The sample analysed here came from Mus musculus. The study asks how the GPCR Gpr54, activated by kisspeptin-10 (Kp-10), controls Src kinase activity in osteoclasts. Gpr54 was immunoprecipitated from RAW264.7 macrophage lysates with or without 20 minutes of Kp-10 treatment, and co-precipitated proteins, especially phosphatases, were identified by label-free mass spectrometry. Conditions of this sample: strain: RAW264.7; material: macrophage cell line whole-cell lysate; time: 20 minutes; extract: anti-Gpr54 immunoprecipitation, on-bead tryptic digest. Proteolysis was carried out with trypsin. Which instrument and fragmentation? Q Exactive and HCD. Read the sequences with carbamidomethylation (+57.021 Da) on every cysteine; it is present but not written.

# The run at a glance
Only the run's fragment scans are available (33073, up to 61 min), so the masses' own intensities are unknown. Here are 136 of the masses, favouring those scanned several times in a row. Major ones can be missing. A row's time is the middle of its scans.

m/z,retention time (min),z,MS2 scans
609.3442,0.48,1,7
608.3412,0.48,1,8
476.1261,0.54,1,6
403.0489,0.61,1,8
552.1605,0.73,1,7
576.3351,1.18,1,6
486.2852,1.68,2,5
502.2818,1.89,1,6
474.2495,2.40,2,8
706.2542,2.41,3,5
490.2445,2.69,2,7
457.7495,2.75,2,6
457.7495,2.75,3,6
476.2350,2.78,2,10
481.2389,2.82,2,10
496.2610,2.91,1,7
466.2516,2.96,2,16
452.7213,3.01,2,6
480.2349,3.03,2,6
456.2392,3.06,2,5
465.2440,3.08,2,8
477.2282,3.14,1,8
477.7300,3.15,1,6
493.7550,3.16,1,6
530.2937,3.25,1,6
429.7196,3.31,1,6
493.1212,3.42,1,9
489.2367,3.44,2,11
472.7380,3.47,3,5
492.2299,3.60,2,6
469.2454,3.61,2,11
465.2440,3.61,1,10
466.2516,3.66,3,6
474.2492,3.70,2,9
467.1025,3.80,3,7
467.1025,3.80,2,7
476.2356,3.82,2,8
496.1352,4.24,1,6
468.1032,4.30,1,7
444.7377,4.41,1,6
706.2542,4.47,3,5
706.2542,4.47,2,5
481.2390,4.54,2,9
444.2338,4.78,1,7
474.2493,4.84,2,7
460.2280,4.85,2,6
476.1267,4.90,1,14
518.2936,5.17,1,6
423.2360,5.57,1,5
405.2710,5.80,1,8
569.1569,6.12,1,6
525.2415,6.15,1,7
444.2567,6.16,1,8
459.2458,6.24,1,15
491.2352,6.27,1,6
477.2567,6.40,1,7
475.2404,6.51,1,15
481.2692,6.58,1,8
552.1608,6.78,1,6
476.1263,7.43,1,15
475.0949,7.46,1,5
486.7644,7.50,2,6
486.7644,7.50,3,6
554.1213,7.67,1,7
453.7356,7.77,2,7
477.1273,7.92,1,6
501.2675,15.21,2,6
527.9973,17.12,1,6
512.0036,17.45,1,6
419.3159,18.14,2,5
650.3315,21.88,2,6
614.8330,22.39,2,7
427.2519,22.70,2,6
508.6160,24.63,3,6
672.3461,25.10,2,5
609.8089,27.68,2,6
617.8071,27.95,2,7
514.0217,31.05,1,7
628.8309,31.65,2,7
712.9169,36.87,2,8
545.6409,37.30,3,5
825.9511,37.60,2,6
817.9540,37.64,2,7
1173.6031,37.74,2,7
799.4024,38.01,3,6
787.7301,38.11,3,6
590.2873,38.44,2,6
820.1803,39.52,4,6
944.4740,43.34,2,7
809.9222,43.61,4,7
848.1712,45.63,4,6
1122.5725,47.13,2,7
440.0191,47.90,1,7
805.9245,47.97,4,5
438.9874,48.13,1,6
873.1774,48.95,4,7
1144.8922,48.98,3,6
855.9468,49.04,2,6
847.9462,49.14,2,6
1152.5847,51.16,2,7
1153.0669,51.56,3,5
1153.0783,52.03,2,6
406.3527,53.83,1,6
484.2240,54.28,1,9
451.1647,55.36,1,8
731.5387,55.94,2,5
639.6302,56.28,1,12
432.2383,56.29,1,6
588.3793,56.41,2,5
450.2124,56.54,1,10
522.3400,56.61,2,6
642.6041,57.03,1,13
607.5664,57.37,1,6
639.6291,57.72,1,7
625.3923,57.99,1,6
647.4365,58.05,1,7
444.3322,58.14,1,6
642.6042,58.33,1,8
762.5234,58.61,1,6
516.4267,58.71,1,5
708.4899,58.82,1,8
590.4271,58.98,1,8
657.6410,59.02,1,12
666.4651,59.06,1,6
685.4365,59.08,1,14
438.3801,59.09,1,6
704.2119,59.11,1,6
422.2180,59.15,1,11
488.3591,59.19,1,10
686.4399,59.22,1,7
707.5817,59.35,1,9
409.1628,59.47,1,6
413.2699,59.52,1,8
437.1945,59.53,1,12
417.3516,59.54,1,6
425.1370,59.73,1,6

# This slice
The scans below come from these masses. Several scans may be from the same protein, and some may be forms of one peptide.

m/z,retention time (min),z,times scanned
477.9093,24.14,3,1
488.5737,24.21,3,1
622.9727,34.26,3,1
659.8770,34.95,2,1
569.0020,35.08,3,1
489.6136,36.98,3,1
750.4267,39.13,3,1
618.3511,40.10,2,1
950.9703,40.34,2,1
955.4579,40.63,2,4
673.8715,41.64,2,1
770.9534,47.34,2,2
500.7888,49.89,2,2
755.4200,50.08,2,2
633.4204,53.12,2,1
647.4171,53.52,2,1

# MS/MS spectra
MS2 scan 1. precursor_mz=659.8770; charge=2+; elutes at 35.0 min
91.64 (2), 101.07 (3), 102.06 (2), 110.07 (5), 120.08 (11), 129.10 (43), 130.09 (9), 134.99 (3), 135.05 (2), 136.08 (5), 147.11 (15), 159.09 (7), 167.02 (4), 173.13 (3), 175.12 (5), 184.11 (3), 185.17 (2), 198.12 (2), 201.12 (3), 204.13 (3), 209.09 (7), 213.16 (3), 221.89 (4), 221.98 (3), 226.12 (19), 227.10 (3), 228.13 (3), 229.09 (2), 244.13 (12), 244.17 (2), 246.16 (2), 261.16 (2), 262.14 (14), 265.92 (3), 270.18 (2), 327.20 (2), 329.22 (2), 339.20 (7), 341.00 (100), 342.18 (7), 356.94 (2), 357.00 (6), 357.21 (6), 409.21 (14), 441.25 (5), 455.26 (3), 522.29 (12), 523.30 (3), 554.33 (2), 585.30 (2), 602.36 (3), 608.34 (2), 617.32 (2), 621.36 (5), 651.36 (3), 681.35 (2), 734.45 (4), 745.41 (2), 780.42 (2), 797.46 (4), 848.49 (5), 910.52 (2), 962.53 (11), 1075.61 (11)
Annotation: 147.11 (y1 +K); 262.14 (y2 +D); 409.21 (y3 +F); 522.29 (y4 +L); 621.36 (y5 +V); 734.45 (y6 +L); 848.49 (y7 +N); 962.53 (y8 +N); 1075.61 (y9 +L); 602.36 (y10²⁺ +K); 244.13 (b2 +DK); 357.21 (b3 +L); 585.30 (b5 +NN); 797.46 (b7 +LV); 910.52 (b8 +L); 129.10 (y1-H2O); 130.09 (y1-NH3); 226.12 (b2-H2O); 227.10 (b2-NH3); 339.20 (b3-H2O); 681.35 (b6-NH3); 780.42 (b7-NH3); 329.22 (a3); 651.36 (p-NH3²⁺); 327.20 (int(NLV)); 342.18 (int(LNN)); 441.25 (int(NNLV)); 455.26 (int(LNNL)); 120.08 (F immonium)
Candidate: DKLNNLVLFDK (0.99)
From: Small ribosomal subunit protein eS25 (Rps25, P62852)

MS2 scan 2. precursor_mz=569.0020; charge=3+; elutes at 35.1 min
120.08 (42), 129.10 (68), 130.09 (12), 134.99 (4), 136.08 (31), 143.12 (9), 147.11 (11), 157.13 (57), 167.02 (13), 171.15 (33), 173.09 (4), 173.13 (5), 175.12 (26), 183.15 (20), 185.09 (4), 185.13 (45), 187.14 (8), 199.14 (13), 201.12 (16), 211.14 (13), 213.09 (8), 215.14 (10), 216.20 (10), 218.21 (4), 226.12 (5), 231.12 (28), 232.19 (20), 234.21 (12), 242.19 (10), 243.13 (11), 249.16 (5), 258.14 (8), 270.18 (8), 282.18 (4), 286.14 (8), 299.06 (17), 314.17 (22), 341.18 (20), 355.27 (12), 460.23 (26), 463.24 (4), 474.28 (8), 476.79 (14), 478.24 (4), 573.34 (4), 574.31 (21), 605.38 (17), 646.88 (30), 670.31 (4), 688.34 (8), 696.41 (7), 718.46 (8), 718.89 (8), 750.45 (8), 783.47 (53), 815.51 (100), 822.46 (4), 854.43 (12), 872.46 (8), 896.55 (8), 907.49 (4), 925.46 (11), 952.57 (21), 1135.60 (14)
Annotation: 175.12 (y1 +R); 605.38 (y5); 718.46 (y6 +L); 815.51 (y7 +P); 952.57 (y8 +H); 476.79 (y8²⁺); 646.88 (y11²⁺ +PDK); 696.41 (y12²⁺ +V); 185.13 (b2 +AL); 314.17 (b3 +E); 872.46 (b8-H2O); 157.13 (a2); 282.18 (int(PLA)); 341.18 (int(PDK)); 478.24 (int(PDKH)); 120.08 (F immonium)
Candidate: ALEVPDKHPLAFVIR (0.99)
From: Large ribosomal subunit protein uL30-like 1 (Rpl7l1, Q9D8M4)

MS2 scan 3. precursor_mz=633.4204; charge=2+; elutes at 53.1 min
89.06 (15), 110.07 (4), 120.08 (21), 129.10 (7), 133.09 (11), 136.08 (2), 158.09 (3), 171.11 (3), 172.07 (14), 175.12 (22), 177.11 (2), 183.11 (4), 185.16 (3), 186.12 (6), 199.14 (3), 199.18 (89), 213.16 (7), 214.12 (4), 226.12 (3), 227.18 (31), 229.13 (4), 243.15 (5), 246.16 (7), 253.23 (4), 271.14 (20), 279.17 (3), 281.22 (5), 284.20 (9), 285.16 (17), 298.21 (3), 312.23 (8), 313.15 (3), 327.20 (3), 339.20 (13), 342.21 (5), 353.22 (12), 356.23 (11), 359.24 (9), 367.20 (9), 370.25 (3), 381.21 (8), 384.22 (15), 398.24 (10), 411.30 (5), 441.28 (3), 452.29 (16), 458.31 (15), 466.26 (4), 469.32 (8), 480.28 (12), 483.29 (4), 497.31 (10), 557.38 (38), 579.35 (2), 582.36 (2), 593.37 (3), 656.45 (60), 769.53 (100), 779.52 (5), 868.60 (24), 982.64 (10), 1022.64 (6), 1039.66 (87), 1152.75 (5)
Annotation: 175.12 (y1 +R); 246.16 (y2 +A); 359.24 (y3 +L); 458.31 (y4 +V); 557.38 (y5 +V); 656.45 (y6 +V); 769.53 (y7 +L); 868.60 (y8 +V); 982.64 (y9 +N); 1039.66 (y10 +G); 1152.75 (y11 +L); 227.18 (b2 +LL); 284.20 (b3 +G); 398.24 (b4 +N); 497.31 (b5 +V); 158.09 (y1-NH3); 229.13 (y2-NH3); 342.21 (y3-NH3); 441.28 (y4-NH3); 1022.64 (y10-NH3); 381.21 (b4-NH3); 480.28 (b5-NH3); 593.37 (b6-NH3); 199.18 (a2); 370.25 (a4); 469.32 (a5); 171.11 (int(LG)); 172.07 (int(GN)); 185.16 (int(VL-CO)); 186.12 (int(NV-CO)); 199.14 (int(VV)); 213.16 (int(VL)); 214.12 (int(NV)); 271.14 (int(GNV)); 285.16 (int(LGN)); 298.21 (int(VVV)); 312.23 (int(VLV)); 327.20 (int(NVL)); 384.22 (int(LGNV)); 411.30 (int(VLVV))
Candidate: LLGNVLVVVLAR (0.99)
From: Hemoglobin fetal subunit beta (P02081, Bos taurus) (or a close relative), a common contaminant

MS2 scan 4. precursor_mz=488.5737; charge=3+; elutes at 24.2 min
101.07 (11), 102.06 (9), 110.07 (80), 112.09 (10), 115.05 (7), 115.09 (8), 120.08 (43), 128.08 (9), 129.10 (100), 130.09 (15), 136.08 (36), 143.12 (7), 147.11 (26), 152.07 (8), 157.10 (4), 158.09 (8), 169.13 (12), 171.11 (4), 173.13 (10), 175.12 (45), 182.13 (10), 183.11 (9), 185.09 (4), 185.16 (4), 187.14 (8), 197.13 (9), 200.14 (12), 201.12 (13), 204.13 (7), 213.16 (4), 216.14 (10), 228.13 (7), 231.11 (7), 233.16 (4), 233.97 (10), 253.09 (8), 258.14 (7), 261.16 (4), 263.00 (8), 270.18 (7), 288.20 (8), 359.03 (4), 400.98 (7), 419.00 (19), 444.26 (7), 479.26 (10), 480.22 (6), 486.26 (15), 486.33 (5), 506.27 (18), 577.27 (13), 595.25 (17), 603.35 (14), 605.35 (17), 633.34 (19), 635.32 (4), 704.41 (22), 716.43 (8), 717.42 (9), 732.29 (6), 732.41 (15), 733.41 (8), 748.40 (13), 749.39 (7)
Annotation: 175.12 (y1 +R); 480.22 (y3 +SW(diox)); 595.25 (y4 +D); 732.29 (y5 +H); 486.26 (b4); 633.34 (b5 +F); 732.41 (b6 +V); 158.09 (y1-NH3); 704.41 (a6); 102.06 (E immonium); 110.07 (H immonium); 112.09 (R-NH3 immonium); 120.08 (F immonium)
Candidate: RLESFVHDSW(diox)R (0.90)
From: Large ribosomal subunit protein uL30-like 1 (Rpl7l1, Q9D8M4)

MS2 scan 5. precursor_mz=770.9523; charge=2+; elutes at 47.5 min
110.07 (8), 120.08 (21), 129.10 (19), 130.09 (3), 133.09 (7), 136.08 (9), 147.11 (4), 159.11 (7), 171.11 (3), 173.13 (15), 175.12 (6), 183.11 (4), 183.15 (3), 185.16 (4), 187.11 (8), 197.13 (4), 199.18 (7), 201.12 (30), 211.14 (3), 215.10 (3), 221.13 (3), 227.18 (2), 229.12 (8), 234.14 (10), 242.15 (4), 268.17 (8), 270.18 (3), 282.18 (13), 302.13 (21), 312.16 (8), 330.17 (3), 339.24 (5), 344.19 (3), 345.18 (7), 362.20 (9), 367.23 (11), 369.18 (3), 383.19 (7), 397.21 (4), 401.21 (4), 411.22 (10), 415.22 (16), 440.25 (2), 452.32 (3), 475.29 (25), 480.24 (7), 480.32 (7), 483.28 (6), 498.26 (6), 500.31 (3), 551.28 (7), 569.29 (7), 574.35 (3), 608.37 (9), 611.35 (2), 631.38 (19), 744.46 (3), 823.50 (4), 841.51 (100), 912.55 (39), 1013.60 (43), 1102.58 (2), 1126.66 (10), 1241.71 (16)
Annotation: 147.11 (y1 +K); 234.14 (y2 +S); 362.20 (y3 +Q); 475.29 (y4 +L); 574.35 (y5 +V); 631.38 (y6 +G); 744.46 (y7 +L); 841.51 (y8 +P); 912.55 (y9 +A); 1013.60 (y10 +T); 1241.71 (y12 +DL); 201.12 (b2 +LS); 415.22 (b4 +VD); 129.10 (y1-H2O); 130.09 (y1-NH3); 344.19 (y3-H2O); 345.18 (y3-NH3); 823.50 (y8-H2O); 183.11 (b2-H2O); 282.18 (b3-H2O); 397.21 (b4-H2O); 611.35 (b6-H2O); 173.13 (a2); 159.11 (int(SV-CO)); 171.11 (int(LG)); 183.15 (int(PL-CO)); 187.11 (int(SV)); 211.14 (int(PL)); 215.10 (int(VD)); 229.12 (int(DL)); 242.15 (int(LQ)); 268.17 (int(PLG)); 270.18 (int(LGV)); 302.13 (int(SVD)); 312.16 (int(DLT-H2O)); 330.17 (int(DLT)); 367.23 (int(PLGV)); 401.21 (int(DLTA)); 480.32 (int(PLGVL)); 608.37 (int(PLGVLQ))
Candidate: LSVDLTAPLGVLQSK (0.99)
From: Myb-binding protein 1A (Mybbp1a, Q7TPV4)

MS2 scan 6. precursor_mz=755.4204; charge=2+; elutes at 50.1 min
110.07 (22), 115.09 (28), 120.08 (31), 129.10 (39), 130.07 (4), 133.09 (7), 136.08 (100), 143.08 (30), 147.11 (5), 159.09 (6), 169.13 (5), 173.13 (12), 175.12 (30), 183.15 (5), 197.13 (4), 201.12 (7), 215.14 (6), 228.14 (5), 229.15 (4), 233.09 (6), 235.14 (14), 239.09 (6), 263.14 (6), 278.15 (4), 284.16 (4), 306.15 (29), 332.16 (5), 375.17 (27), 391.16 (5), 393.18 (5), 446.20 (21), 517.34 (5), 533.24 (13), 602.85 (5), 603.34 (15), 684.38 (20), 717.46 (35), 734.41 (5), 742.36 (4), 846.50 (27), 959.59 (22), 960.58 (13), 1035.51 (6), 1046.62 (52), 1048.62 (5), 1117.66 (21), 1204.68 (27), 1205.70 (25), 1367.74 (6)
Annotation: 175.12 (y1 +R); 517.34 (y4 +LTK); 717.46 (y6 +SL); 846.50 (y7 +E); 959.59 (y8 +L); 1046.62 (y9 +S); 1117.66 (y10 +A); 1204.68 (y11 +S); 602.85 (y11²⁺); 1367.74 (y12 +Y); 684.38 (y12²⁺); 143.08 (b1 +(carb)-V); 306.15 (b2 +Y); 393.18 (b3 +S); 375.17 (b3-H2O); 446.20 (b4-H2O); 533.24 (b5-H2O); 115.09 (a1); 278.15 (a2); 173.13 (int(SL-CO)); 197.13 (int(LT-H2O)); 201.12 (int(SL)); 215.14 (int(LT)); 136.08 (Y immonium)
Candidate: (carb)-VYSASLESLLTKR (0.85)
From: Myb-binding protein 1A (Mybbp1a, Q7TPV4)

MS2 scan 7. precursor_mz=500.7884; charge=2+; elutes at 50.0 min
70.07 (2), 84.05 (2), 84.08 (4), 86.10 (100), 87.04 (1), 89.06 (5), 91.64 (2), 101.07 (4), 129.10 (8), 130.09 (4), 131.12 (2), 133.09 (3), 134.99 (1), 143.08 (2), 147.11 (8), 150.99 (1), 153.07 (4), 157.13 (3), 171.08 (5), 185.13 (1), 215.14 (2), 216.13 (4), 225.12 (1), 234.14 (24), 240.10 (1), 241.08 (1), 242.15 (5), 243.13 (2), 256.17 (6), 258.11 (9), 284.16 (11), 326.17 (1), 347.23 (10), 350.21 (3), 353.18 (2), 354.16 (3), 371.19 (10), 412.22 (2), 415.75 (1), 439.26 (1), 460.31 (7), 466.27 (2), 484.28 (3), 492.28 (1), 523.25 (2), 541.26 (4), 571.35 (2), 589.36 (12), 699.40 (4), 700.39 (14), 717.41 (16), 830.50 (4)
Annotation: 147.11 (y1 +K); 234.14 (y2 +S); 347.23 (y3 +L); 460.31 (y4 +L); 589.36 (y5 +E); 717.41 (y6 +Q); 830.50 (y7 +L); 415.75 (y7²⁺); 171.08 (b2 +(fo)-AA); 284.16 (b3 +L); 412.22 (b4 +Q); 541.26 (b5 +E); 129.10 (y1-H2O); 130.09 (y1-NH3); 216.13 (y2-H2O); 571.35 (y5-H2O); 699.40 (y6-H2O); 700.39 (y6-NH3); 350.21 (y6-H2O²⁺); 153.07 (b2-H2O); 523.25 (b5-H2O); 143.08 (a2); 256.17 (a3); 157.13 (int(AL-CO)); 185.13 (int(AL)); 215.14 (int(EL-CO)); 225.12 (int(EL-H2O)); 240.10 (int(QE-H2O)); 242.15 (int(LQ)); 243.13 (int(EL)); 258.11 (int(QE)); 353.18 (int(LQE-H2O)); 371.19 (int(LQE)); 484.28 (int(LQEL)); 84.05 (E-H2O immonium); 84.08 (K-NH3 immonium); 86.10 (L/I immonium); 101.07 (Q immonium)
Candidate: (fo)-AALQELLSK (0.85)
From: Small ribosomal subunit protein eS25 (Rps25, P62852)

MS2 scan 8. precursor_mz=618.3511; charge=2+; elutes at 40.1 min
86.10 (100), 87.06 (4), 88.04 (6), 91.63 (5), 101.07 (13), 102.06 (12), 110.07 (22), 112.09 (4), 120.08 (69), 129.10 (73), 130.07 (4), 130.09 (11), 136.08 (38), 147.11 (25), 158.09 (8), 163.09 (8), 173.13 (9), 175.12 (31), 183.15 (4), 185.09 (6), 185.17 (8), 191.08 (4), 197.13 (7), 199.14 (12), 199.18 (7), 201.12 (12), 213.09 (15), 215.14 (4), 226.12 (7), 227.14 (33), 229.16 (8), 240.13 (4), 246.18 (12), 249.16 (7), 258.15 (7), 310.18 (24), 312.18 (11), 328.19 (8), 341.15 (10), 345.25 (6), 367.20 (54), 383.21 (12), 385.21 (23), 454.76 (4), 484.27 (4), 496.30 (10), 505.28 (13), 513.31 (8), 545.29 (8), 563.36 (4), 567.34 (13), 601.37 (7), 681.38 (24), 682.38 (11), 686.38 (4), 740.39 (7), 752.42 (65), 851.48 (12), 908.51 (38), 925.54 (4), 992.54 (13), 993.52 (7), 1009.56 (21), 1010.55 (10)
Annotation: 175.12 (y1 +R); 312.18 (y2 +H); 383.21 (y3 +A); 496.30 (y4 +L); 567.34 (y5 +A); 681.38 (y6 +N); 752.42 (y7 +A); 851.48 (y8 +V); 908.51 (y9 +G); 454.76 (y9²⁺); 1009.56 (y10 +T); 505.28 (y10²⁺); 227.14 (b2 +(fo)-VV); 328.19 (b3 +T); 385.21 (b4 +G); 484.27 (b5 +V); 740.39 (b8 +ANA); 158.09 (y1-NH3); 992.54 (y10-NH3); 310.18 (b3-H2O); 367.20 (b4-H2O); 199.14 (a2); 173.13 (int(VT-CO)); 201.12 (int(VT)); 240.13 (int(VTG-H2O)); 258.15 (int(VTG)); 86.10 (L/I immonium); 87.06 (N immonium); 110.07 (H immonium); 112.09 (R-NH3 immonium)
Candidate: (fo)-VVTGVANALAHR (0.85)
From: Hemoglobin fetal subunit beta (P02081, Bos taurus) (or a close relative), a common contaminant

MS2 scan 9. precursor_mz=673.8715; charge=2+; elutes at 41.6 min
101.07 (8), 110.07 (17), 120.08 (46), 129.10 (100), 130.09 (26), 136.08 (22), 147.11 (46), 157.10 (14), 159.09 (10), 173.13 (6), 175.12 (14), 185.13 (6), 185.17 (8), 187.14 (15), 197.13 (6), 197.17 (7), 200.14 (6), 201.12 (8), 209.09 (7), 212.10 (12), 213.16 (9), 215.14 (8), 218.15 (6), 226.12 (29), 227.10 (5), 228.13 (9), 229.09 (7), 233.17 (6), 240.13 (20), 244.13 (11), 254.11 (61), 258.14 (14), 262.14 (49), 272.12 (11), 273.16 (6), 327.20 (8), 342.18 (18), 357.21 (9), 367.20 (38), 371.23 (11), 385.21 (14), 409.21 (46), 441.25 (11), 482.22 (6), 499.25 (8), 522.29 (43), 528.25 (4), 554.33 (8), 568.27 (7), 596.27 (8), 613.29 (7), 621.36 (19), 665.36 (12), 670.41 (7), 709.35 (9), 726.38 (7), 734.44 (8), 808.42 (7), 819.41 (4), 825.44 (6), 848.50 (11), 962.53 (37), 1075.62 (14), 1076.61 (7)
Against scan 1, the neutral mass is about 27.99 Da heavier. Shared peaks include scan 1's y2, y3, y4, y5, y6, y7, y8 and y9. Moved by the same mass: scan 1's b2 to 272.12, b3 to 385.21, b5 to 613.29, b7 to 825.44.
Annotation: 147.11 (y1 +K); 262.14 (y2 +D); 409.21 (y3 +F); 522.29 (y4 +L); 621.36 (y5 +V); 734.44 (y6 +L); 848.50 (y7 +N); 962.53 (y8 +N); 1075.62 (y9 +L); 272.12 (b2 +(fo)-DK); 385.21 (b3 +L); 499.25 (b4 +N); 613.29 (b5 +N); 726.38 (b6 +L); 825.44 (b7 +V); 129.10 (y1-H2O); 130.09 (y1-NH3); 254.11 (b2-H2O); 367.20 (b3-H2O); 482.22 (b4-NH3); 596.27 (b5-NH3); 709.35 (b6-NH3); 808.42 (b7-NH3); 244.13 (a2); 357.21 (a3); 665.36 (p-NH3²⁺); 185.17 (int(LV-CO)); 200.14 (int(LN-CO)); 213.16 (int(LV)); 228.13 (int(LN)); 229.09 (int(NN)); 327.20 (int(NLV)); 342.18 (int(LNN)); 441.25 (int(NNLV)); 120.08 (F immonium)
Candidate: (fo)-DKLNNLVLFDK (0.90)
From: Small ribosomal subunit protein eS25 (Rps25, P62852)

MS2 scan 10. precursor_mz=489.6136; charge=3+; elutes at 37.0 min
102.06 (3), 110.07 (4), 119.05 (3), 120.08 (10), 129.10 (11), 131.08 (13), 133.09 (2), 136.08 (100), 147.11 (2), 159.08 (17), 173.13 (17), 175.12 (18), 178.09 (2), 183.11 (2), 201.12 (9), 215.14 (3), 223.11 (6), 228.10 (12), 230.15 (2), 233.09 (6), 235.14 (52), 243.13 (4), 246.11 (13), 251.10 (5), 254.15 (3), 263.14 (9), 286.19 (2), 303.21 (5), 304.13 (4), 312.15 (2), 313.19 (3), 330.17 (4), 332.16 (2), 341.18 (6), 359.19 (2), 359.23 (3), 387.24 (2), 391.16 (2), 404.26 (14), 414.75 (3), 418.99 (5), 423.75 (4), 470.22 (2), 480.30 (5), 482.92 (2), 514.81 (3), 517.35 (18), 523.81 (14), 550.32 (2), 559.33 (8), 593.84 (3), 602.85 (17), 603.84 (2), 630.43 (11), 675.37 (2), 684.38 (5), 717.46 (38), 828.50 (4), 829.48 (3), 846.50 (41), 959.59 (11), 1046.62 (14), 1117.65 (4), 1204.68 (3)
Against scan 6, this peptide measures about 43.01 Da lighter. Recurring here: scan 6's y6, y7, y8, y9, y10, y11, y11²⁺ and y12²⁺. Moved by the same mass: scan 6's b2 to 263.14.
Annotation: 175.12 (y1 +R); 303.21 (y2 +K); 404.26 (y3 +T); 517.35 (y4 +L); 630.43 (y5 +L); 717.46 (y6 +S); 359.23 (y6²⁺); 846.50 (y7 +E); 423.75 (y7²⁺); 959.59 (y8 +L); 480.30 (y8²⁺); 1046.62 (y9 +S); 523.81 (y9²⁺); 1117.65 (y10 +A); 559.33 (y10²⁺); 1204.68 (y11 +S); 602.85 (y11²⁺); 684.38 (y12²⁺ +Y); 263.14 (b2 +VY); 286.19 (y2-NH3); 387.24 (y3-NH3); 828.50 (y7-H2O); 829.48 (y7-NH3); 414.75 (y7-H2O²⁺); 514.81 (y9-H2O²⁺); 550.32 (y10-H2O²⁺); 593.84 (y11-H2O²⁺); 675.37 (y12-H2O²⁺); 332.16 (b3-H2O); 235.14 (a2); 131.08 (int(SA-CO)); 159.08 (int(SA)); 173.13 (int(SL-CO)); 183.11 (int(SL-H2O)); 201.12 (int(SL)); 215.14 (int(LT)); 223.11 (int(YS-CO)); 228.10 (int(SAS-H2O)); 230.15 (int(TK)); 233.09 (int(YS-H2O)); 243.13 (int(LE)); 246.11 (int(SAS)); 251.10 (int(YS)); 312.15 (int(SLE-H2O)); 330.17 (int(SLE)); 359.19 (int(SASL)); 102.06 (E immonium); 136.08 (Y immonium)
Candidate: VYSASLESLLTKR (0.99)
From: Myb-binding protein 1A (Mybbp1a, Q7TPV4)

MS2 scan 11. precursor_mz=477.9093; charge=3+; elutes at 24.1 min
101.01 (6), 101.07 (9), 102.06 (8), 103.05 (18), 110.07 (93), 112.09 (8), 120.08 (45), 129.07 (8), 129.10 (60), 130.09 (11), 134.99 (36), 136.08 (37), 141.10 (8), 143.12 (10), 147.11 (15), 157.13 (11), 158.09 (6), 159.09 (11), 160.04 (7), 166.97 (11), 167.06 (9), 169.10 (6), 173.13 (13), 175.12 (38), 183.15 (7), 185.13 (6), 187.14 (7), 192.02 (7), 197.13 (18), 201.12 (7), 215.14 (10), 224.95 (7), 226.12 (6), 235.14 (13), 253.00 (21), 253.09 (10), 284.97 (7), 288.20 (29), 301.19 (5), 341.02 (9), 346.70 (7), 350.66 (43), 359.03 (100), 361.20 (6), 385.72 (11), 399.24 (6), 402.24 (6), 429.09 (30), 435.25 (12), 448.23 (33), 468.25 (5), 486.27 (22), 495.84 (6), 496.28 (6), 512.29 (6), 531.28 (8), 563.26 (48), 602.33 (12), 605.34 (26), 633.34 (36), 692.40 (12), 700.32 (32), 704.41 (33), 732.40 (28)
Compared with scan 4, this peptide measures about 31.99 Da lighter. Shared peaks include that scan's b4, b5, b6 and y1. Shifted by that mass: that scan's y3 to 448.23, y4 to 563.26, y5 to 700.32.
Annotation: 175.12 (y1 +R); 361.20 (y2 +W); 448.23 (y3 +S); 563.26 (y4 +D); 700.32 (y5 +H); 350.66 (y5²⁺); 399.24 (b3 +RLE); 486.27 (b4 +S); 633.34 (b5 +F); 732.40 (b6 +V); 158.09 (y1-NH3); 468.25 (b4-H2O); 605.34 (a5); 704.41 (a6); 102.06 (E immonium); 110.07 (H immonium); 112.09 (R-NH3 immonium); 120.08 (F immonium); 159.09 (W immonium)
Candidate: RLESFVHDSWR (0.99)
From: Large ribosomal subunit protein uL30-like 1 (Rpl7l1, Q9D8M4)

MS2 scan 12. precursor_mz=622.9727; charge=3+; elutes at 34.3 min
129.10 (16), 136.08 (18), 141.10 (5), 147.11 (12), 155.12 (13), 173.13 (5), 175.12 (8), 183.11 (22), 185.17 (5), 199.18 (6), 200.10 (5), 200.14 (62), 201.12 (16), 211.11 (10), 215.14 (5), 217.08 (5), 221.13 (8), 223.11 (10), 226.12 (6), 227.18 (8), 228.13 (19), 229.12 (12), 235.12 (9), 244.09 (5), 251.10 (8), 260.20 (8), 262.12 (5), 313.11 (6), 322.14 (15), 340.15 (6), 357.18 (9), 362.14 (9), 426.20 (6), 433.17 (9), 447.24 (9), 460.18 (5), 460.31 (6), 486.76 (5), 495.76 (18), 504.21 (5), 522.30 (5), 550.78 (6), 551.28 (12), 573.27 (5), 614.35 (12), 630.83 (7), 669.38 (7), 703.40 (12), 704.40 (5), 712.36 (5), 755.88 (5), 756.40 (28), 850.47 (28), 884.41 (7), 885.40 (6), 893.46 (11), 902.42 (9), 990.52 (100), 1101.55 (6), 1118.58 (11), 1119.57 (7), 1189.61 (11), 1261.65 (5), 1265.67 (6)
Annotation: 175.12 (y1 +R); 522.30 (y4 +VFT); 669.38 (y5 +F); 756.40 (y6 +S); 893.46 (y7 +H); 447.24 (y7²⁺); 990.52 (y8 +P); 495.76 (y8²⁺); 1118.58 (y9 +Q); 1189.61 (y10 +A); 630.83 (y11²⁺ +A); 712.36 (y12²⁺ +Y); 755.88 (y13²⁺ +S); 228.13 (b2 +NL); 357.18 (b3 +E); 486.76 (y8-H2O²⁺); 1101.55 (y9-NH3); 550.78 (y9-H2O²⁺); 551.28 (y9-NH3²⁺); 211.11 (b2-NH3); 340.15 (b3-NH3); 426.20 (b4-H2O); 200.14 (a2); 200.10 (int(AQ)); 217.08 (int(ES)); 223.11 (int(SY-CO)); 226.12 (int(QP)); 251.10 (int(SY)); 322.14 (int(SYA)); 136.08 (Y immonium)
Candidate: NLESYAAQPHSFVFTR (0.90)
From: Suppressor of SWI4 1 homolog (Ppan, Q91YU8)

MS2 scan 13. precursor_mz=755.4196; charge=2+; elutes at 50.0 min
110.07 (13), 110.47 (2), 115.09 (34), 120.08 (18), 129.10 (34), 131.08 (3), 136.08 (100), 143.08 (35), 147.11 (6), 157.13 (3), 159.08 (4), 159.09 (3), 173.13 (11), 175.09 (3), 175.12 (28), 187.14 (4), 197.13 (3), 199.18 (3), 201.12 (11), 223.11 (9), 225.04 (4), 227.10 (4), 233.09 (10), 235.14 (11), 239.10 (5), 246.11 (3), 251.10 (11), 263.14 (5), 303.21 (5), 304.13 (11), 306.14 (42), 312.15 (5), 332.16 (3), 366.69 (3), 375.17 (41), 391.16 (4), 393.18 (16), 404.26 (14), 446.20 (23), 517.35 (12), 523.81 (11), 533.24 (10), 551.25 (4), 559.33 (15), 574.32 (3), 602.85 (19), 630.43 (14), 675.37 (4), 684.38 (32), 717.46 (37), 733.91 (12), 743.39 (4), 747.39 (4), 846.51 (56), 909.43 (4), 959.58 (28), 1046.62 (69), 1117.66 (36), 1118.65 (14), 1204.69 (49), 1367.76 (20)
Same precursor as scan 6 and at about the same time. Shared peaks include scan 6's y7, y8, y9, y10, y11, y11²⁺, y12 and y12²⁺.
Annotation: 175.12 (y1 +R); 303.21 (y2 +K); 404.26 (y3 +T); 517.35 (y4 +L); 630.43 (y5 +L); 717.46 (y6 +S); 846.51 (y7 +E); 959.58 (y8 +L); 1046.62 (y9 +S); 523.81 (y9²⁺); 1117.66 (y10 +A); 559.33 (y10²⁺); 1204.69 (y11 +S); 602.85 (y11²⁺); 1367.76 (y12 +Y); 684.38 (y12²⁺); 143.08 (b1 +(carb)-V); 306.14 (b2 +Y); 393.18 (b3 +S); 551.25 (b5 +AS); 675.37 (y12-H2O²⁺); 375.17 (b3-H2O); 446.20 (b4-H2O); 533.24 (b5-H2O); 115.09 (a1); 131.08 (int(SA-CO)); 159.08 (int(SA)); 173.13 (int(SL-CO)); 201.12 (int(SL)); 223.11 (int(YS-CO)); 233.09 (int(YS-H2O)); 246.11 (int(SAS)); 251.10 (int(YS)); 136.08 (Y immonium)
Candidate: (carb)-VYSASLESLLTKR (0.85)
From: Myb-binding protein 1A (Mybbp1a, Q7TPV4)

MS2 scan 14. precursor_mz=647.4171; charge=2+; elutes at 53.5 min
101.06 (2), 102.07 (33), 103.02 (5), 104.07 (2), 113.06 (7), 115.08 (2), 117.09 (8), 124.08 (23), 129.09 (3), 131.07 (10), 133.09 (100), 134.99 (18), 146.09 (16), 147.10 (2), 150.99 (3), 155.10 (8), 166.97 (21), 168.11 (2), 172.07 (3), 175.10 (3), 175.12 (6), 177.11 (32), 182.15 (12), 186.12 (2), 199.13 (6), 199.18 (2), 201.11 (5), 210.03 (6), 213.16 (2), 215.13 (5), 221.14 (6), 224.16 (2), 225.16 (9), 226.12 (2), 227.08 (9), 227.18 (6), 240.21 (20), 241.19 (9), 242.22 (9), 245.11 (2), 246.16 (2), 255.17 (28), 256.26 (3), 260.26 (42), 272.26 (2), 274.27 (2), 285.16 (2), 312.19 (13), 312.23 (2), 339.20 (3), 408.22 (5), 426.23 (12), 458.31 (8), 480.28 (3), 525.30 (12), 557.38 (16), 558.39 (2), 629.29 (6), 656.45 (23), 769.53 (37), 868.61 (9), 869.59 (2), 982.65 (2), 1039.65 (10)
Relative to scan 3, the neutral mass is about 27.99 Da heavier. Recurring here: scan 3's y2, y4, y5, y6, y7, y8, y9 and y10. Moved by the same mass: scan 3's b2 to 255.17, b3 to 312.19, b4 to 426.23, b5 to 525.30.
Annotation: 175.12 (y1 +R); 246.16 (y2 +A); 458.31 (y4 +VL); 557.38 (y5 +V); 656.45 (y6 +V); 769.53 (y7 +L); 868.61 (y8 +V); 982.65 (y9 +N); 1039.65 (y10 +G); 255.17 (b2 +(fo)-LL); 312.19 (b3 +G); 426.23 (b4 +N); 525.30 (b5 +V); 408.22 (b4-H2O); 227.18 (a2); 285.16 (int(LGN)); 312.23 (int(VLV))
Candidate: (fo)-LLGNVLVVVLAR (0.90)
From: Hemoglobin fetal subunit beta (P02081, Bos taurus) (or a close relative), a common contaminant

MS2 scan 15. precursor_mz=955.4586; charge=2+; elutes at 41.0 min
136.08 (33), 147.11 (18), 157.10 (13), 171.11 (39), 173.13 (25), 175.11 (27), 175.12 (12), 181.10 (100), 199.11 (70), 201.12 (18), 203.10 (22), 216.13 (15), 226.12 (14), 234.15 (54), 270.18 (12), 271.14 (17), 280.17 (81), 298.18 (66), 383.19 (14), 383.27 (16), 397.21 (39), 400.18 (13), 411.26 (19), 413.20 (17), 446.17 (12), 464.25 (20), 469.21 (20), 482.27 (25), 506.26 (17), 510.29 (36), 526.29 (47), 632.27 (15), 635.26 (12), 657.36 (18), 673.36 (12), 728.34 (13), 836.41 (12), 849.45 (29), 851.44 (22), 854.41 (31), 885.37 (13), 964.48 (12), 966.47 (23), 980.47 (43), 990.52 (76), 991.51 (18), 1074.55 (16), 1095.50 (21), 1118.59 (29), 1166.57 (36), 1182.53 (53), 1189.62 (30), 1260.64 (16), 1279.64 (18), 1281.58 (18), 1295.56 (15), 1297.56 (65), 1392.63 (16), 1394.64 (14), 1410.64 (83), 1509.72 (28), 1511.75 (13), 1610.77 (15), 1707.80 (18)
Annotation: 175.12 (y1 +R); 990.52 (y8); 1189.62 (y10 +AQ); 271.14 (b2 +(carb)-NL); 400.18 (b3 +E); 469.21 (b4-H2O); 632.27 (b5-H2O); 136.08 (Y immonium)
Candidate: (carb)-NLESYAAQPHSFVFTR (0.30)
From: Suppressor of SWI4 1 homolog (Ppan, Q91YU8), if the peptide is right

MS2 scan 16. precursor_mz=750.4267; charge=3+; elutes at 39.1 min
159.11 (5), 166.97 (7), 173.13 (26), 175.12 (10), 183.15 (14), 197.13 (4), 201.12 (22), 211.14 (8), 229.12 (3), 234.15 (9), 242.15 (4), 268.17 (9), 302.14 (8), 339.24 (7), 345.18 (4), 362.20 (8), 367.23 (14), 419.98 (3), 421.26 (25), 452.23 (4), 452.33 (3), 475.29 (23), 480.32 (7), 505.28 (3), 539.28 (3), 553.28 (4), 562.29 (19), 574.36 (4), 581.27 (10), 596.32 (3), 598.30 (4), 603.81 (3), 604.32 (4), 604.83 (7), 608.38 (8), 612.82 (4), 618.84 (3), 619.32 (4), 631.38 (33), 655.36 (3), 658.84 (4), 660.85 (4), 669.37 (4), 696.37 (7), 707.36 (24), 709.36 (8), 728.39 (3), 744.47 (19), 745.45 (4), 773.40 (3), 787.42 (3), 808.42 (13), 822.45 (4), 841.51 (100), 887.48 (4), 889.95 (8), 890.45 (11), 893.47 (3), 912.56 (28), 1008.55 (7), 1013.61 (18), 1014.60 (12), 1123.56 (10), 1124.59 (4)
Against scan 5, the neutral mass is about 708.37 Da heavier. Shared peaks include scan 5's y3, y4, y5, y6, y7, y8, y9 and y10.
Annotation: 234.15 (y2 +SK); 362.20 (y3 +Q); 475.29 (y4 +L); 574.36 (y5 +V); 631.38 (y6 +G); 744.47 (y7 +L); 841.51 (y8 +P); 421.26 (y8²⁺); 912.56 (y9 +A); 1013.61 (y10 +T); 201.12 (b2 +TV); 452.23 (b4 +NH); 581.27 (b5 +E); 709.36 (b6 +K); 822.45 (b7 +L); 1008.55 (b9 +SV); 562.29 (b10²⁺ +D); 618.84 (b11²⁺ +L); 345.18 (y3-NH3); 553.28 (b10-H2O²⁺); 660.85 (b12-NH3²⁺); 173.13 (a2); 183.15 (int(PL-CO)); 211.14 (int(PL)); 229.12 (int(DL)); 242.15 (int(LQ)); 268.17 (int(PLG)); 302.14 (int(SVD)); 367.23 (int(PLGV)); 480.32 (int(PLGVL)); 608.38 (int(PLGVLQ))
Candidate: TVNHEKLSVDLTAPLGVLQSK (0.99)
From: Myb-binding protein 1A (Mybbp1a, Q7TPV4)

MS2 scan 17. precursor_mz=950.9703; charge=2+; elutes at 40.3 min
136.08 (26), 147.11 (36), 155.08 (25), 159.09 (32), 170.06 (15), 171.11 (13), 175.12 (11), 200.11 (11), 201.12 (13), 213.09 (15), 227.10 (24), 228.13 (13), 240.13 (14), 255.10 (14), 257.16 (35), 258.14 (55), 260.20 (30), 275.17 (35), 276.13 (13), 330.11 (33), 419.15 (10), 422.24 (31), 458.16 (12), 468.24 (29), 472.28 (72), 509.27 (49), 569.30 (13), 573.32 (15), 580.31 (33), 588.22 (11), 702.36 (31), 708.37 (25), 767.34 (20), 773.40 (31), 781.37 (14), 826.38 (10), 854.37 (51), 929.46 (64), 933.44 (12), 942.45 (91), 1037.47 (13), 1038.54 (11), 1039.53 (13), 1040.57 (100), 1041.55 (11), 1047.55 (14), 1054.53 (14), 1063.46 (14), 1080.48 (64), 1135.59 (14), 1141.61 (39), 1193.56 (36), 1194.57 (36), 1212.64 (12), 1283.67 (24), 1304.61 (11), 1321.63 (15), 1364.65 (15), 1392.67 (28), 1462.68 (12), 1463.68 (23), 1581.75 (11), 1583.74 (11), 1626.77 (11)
Annotation: 147.11 (y1 +K); 275.17 (y2 +Q); 422.24 (y3 +F); 509.27 (y4 +S); 580.31 (y5 +A); 708.37 (y6 +Q); 1047.55 (y9 +PEL); 200.11 (b1 +(carb)-R); 767.34 (b6); 854.37 (b7 +S); 1080.48 (b9 +PE); 1193.56 (b10 +L); 1321.63 (b11 +Q); 1392.67 (b12 +A); 1626.77 (b14 +SF); 257.16 (y2-H2O); 258.14 (y2-NH3); 1063.46 (b9-NH3); 1304.61 (b11-NH3); 1462.68 (b13-NH3); 942.45 (p-NH3²⁺); 468.24 (int(PELQ))
Candidate: (carb)-RFGSEFSPELQASFQK (0.60)
From: Hemoglobin fetal subunit beta (P02081, Bos taurus) (or a close relative), a common contaminant, if the peptide is right

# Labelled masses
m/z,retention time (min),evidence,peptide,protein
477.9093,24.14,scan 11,RLESFVHDSWR,Rpl7l1
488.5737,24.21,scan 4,RLESFVHDSW(diox)R,Rpl7l1
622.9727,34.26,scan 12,NLESYAAQPHSFVFTR,Ppan
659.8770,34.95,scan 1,DKLNNLVLFDK,Rps25
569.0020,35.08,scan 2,ALEVPDKHPLAFVIR,Rpl7l1
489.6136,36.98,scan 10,VYSASLESLLTKR,Mybbp1a
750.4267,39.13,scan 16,TVNHEKLSVDLTAPLGVLQSK,Mybbp1a
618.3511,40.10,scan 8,(fo)-VVTGVANALAHR,"Hemoglobin fetal subunit beta (P02081) of Bos taurus (or a close relative), a contaminant"
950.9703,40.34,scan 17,(carb)-RFGSEFSPELQASFQK (uncertain),"Hemoglobin fetal subunit beta (P02081) of Bos taurus (or a close relative), a contaminant, if the peptide is right"
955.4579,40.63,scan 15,(carb)-NLESYAAQPHSFVFTR (only a guess),"Ppan, if the peptide is right"
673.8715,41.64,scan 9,(fo)-DKLNNLVLFDK,Rps25
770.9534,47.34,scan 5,LSVDLTAPLGVLQSK,Mybbp1a
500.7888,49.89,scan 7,(fo)-AALQELLSK,Rps25
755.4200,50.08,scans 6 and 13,(carb)-VYSASLESLLTKR,Mybbp1a
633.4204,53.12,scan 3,LLGNVLVVVLAR,"Hemoglobin fetal subunit beta (P02081) of Bos taurus (or a close relative), a contaminant"
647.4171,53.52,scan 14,(fo)-LLGNVLVVVLAR,"Hemoglobin fetal subunit beta (P02081) of Bos taurus (or a close relative), a contaminant"

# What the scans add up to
- Scans 1, 7 and 9: 2 peptides of Small ribosomal subunit protein eS25 (Rps25, P62852). These scans cover residues 42-52 and 86-94 of its 125 residues.
- Scans 2, 4 and 11: 2 peptides of Large ribosomal subunit protein uL30-like 1 (Rpl7l1, Q9D8M4). These scans cover residues 51-61 and 78-92 of its 246 residues.
- Scans 3, 8 and 14: 2 peptides of Hemoglobin fetal subunit beta (P02081, Bos taurus), a common contaminant. These scans cover residues 104-115 and 132-143 of its 145 residues. Scan 17 may belong here too.
- Scans 5, 6, 10, 13 and 16: 3 peptides of Myb-binding protein 1A (Mybbp1a, Q7TPV4). These scans cover residues 972-984 and 1092-1112 of its 1344 residues.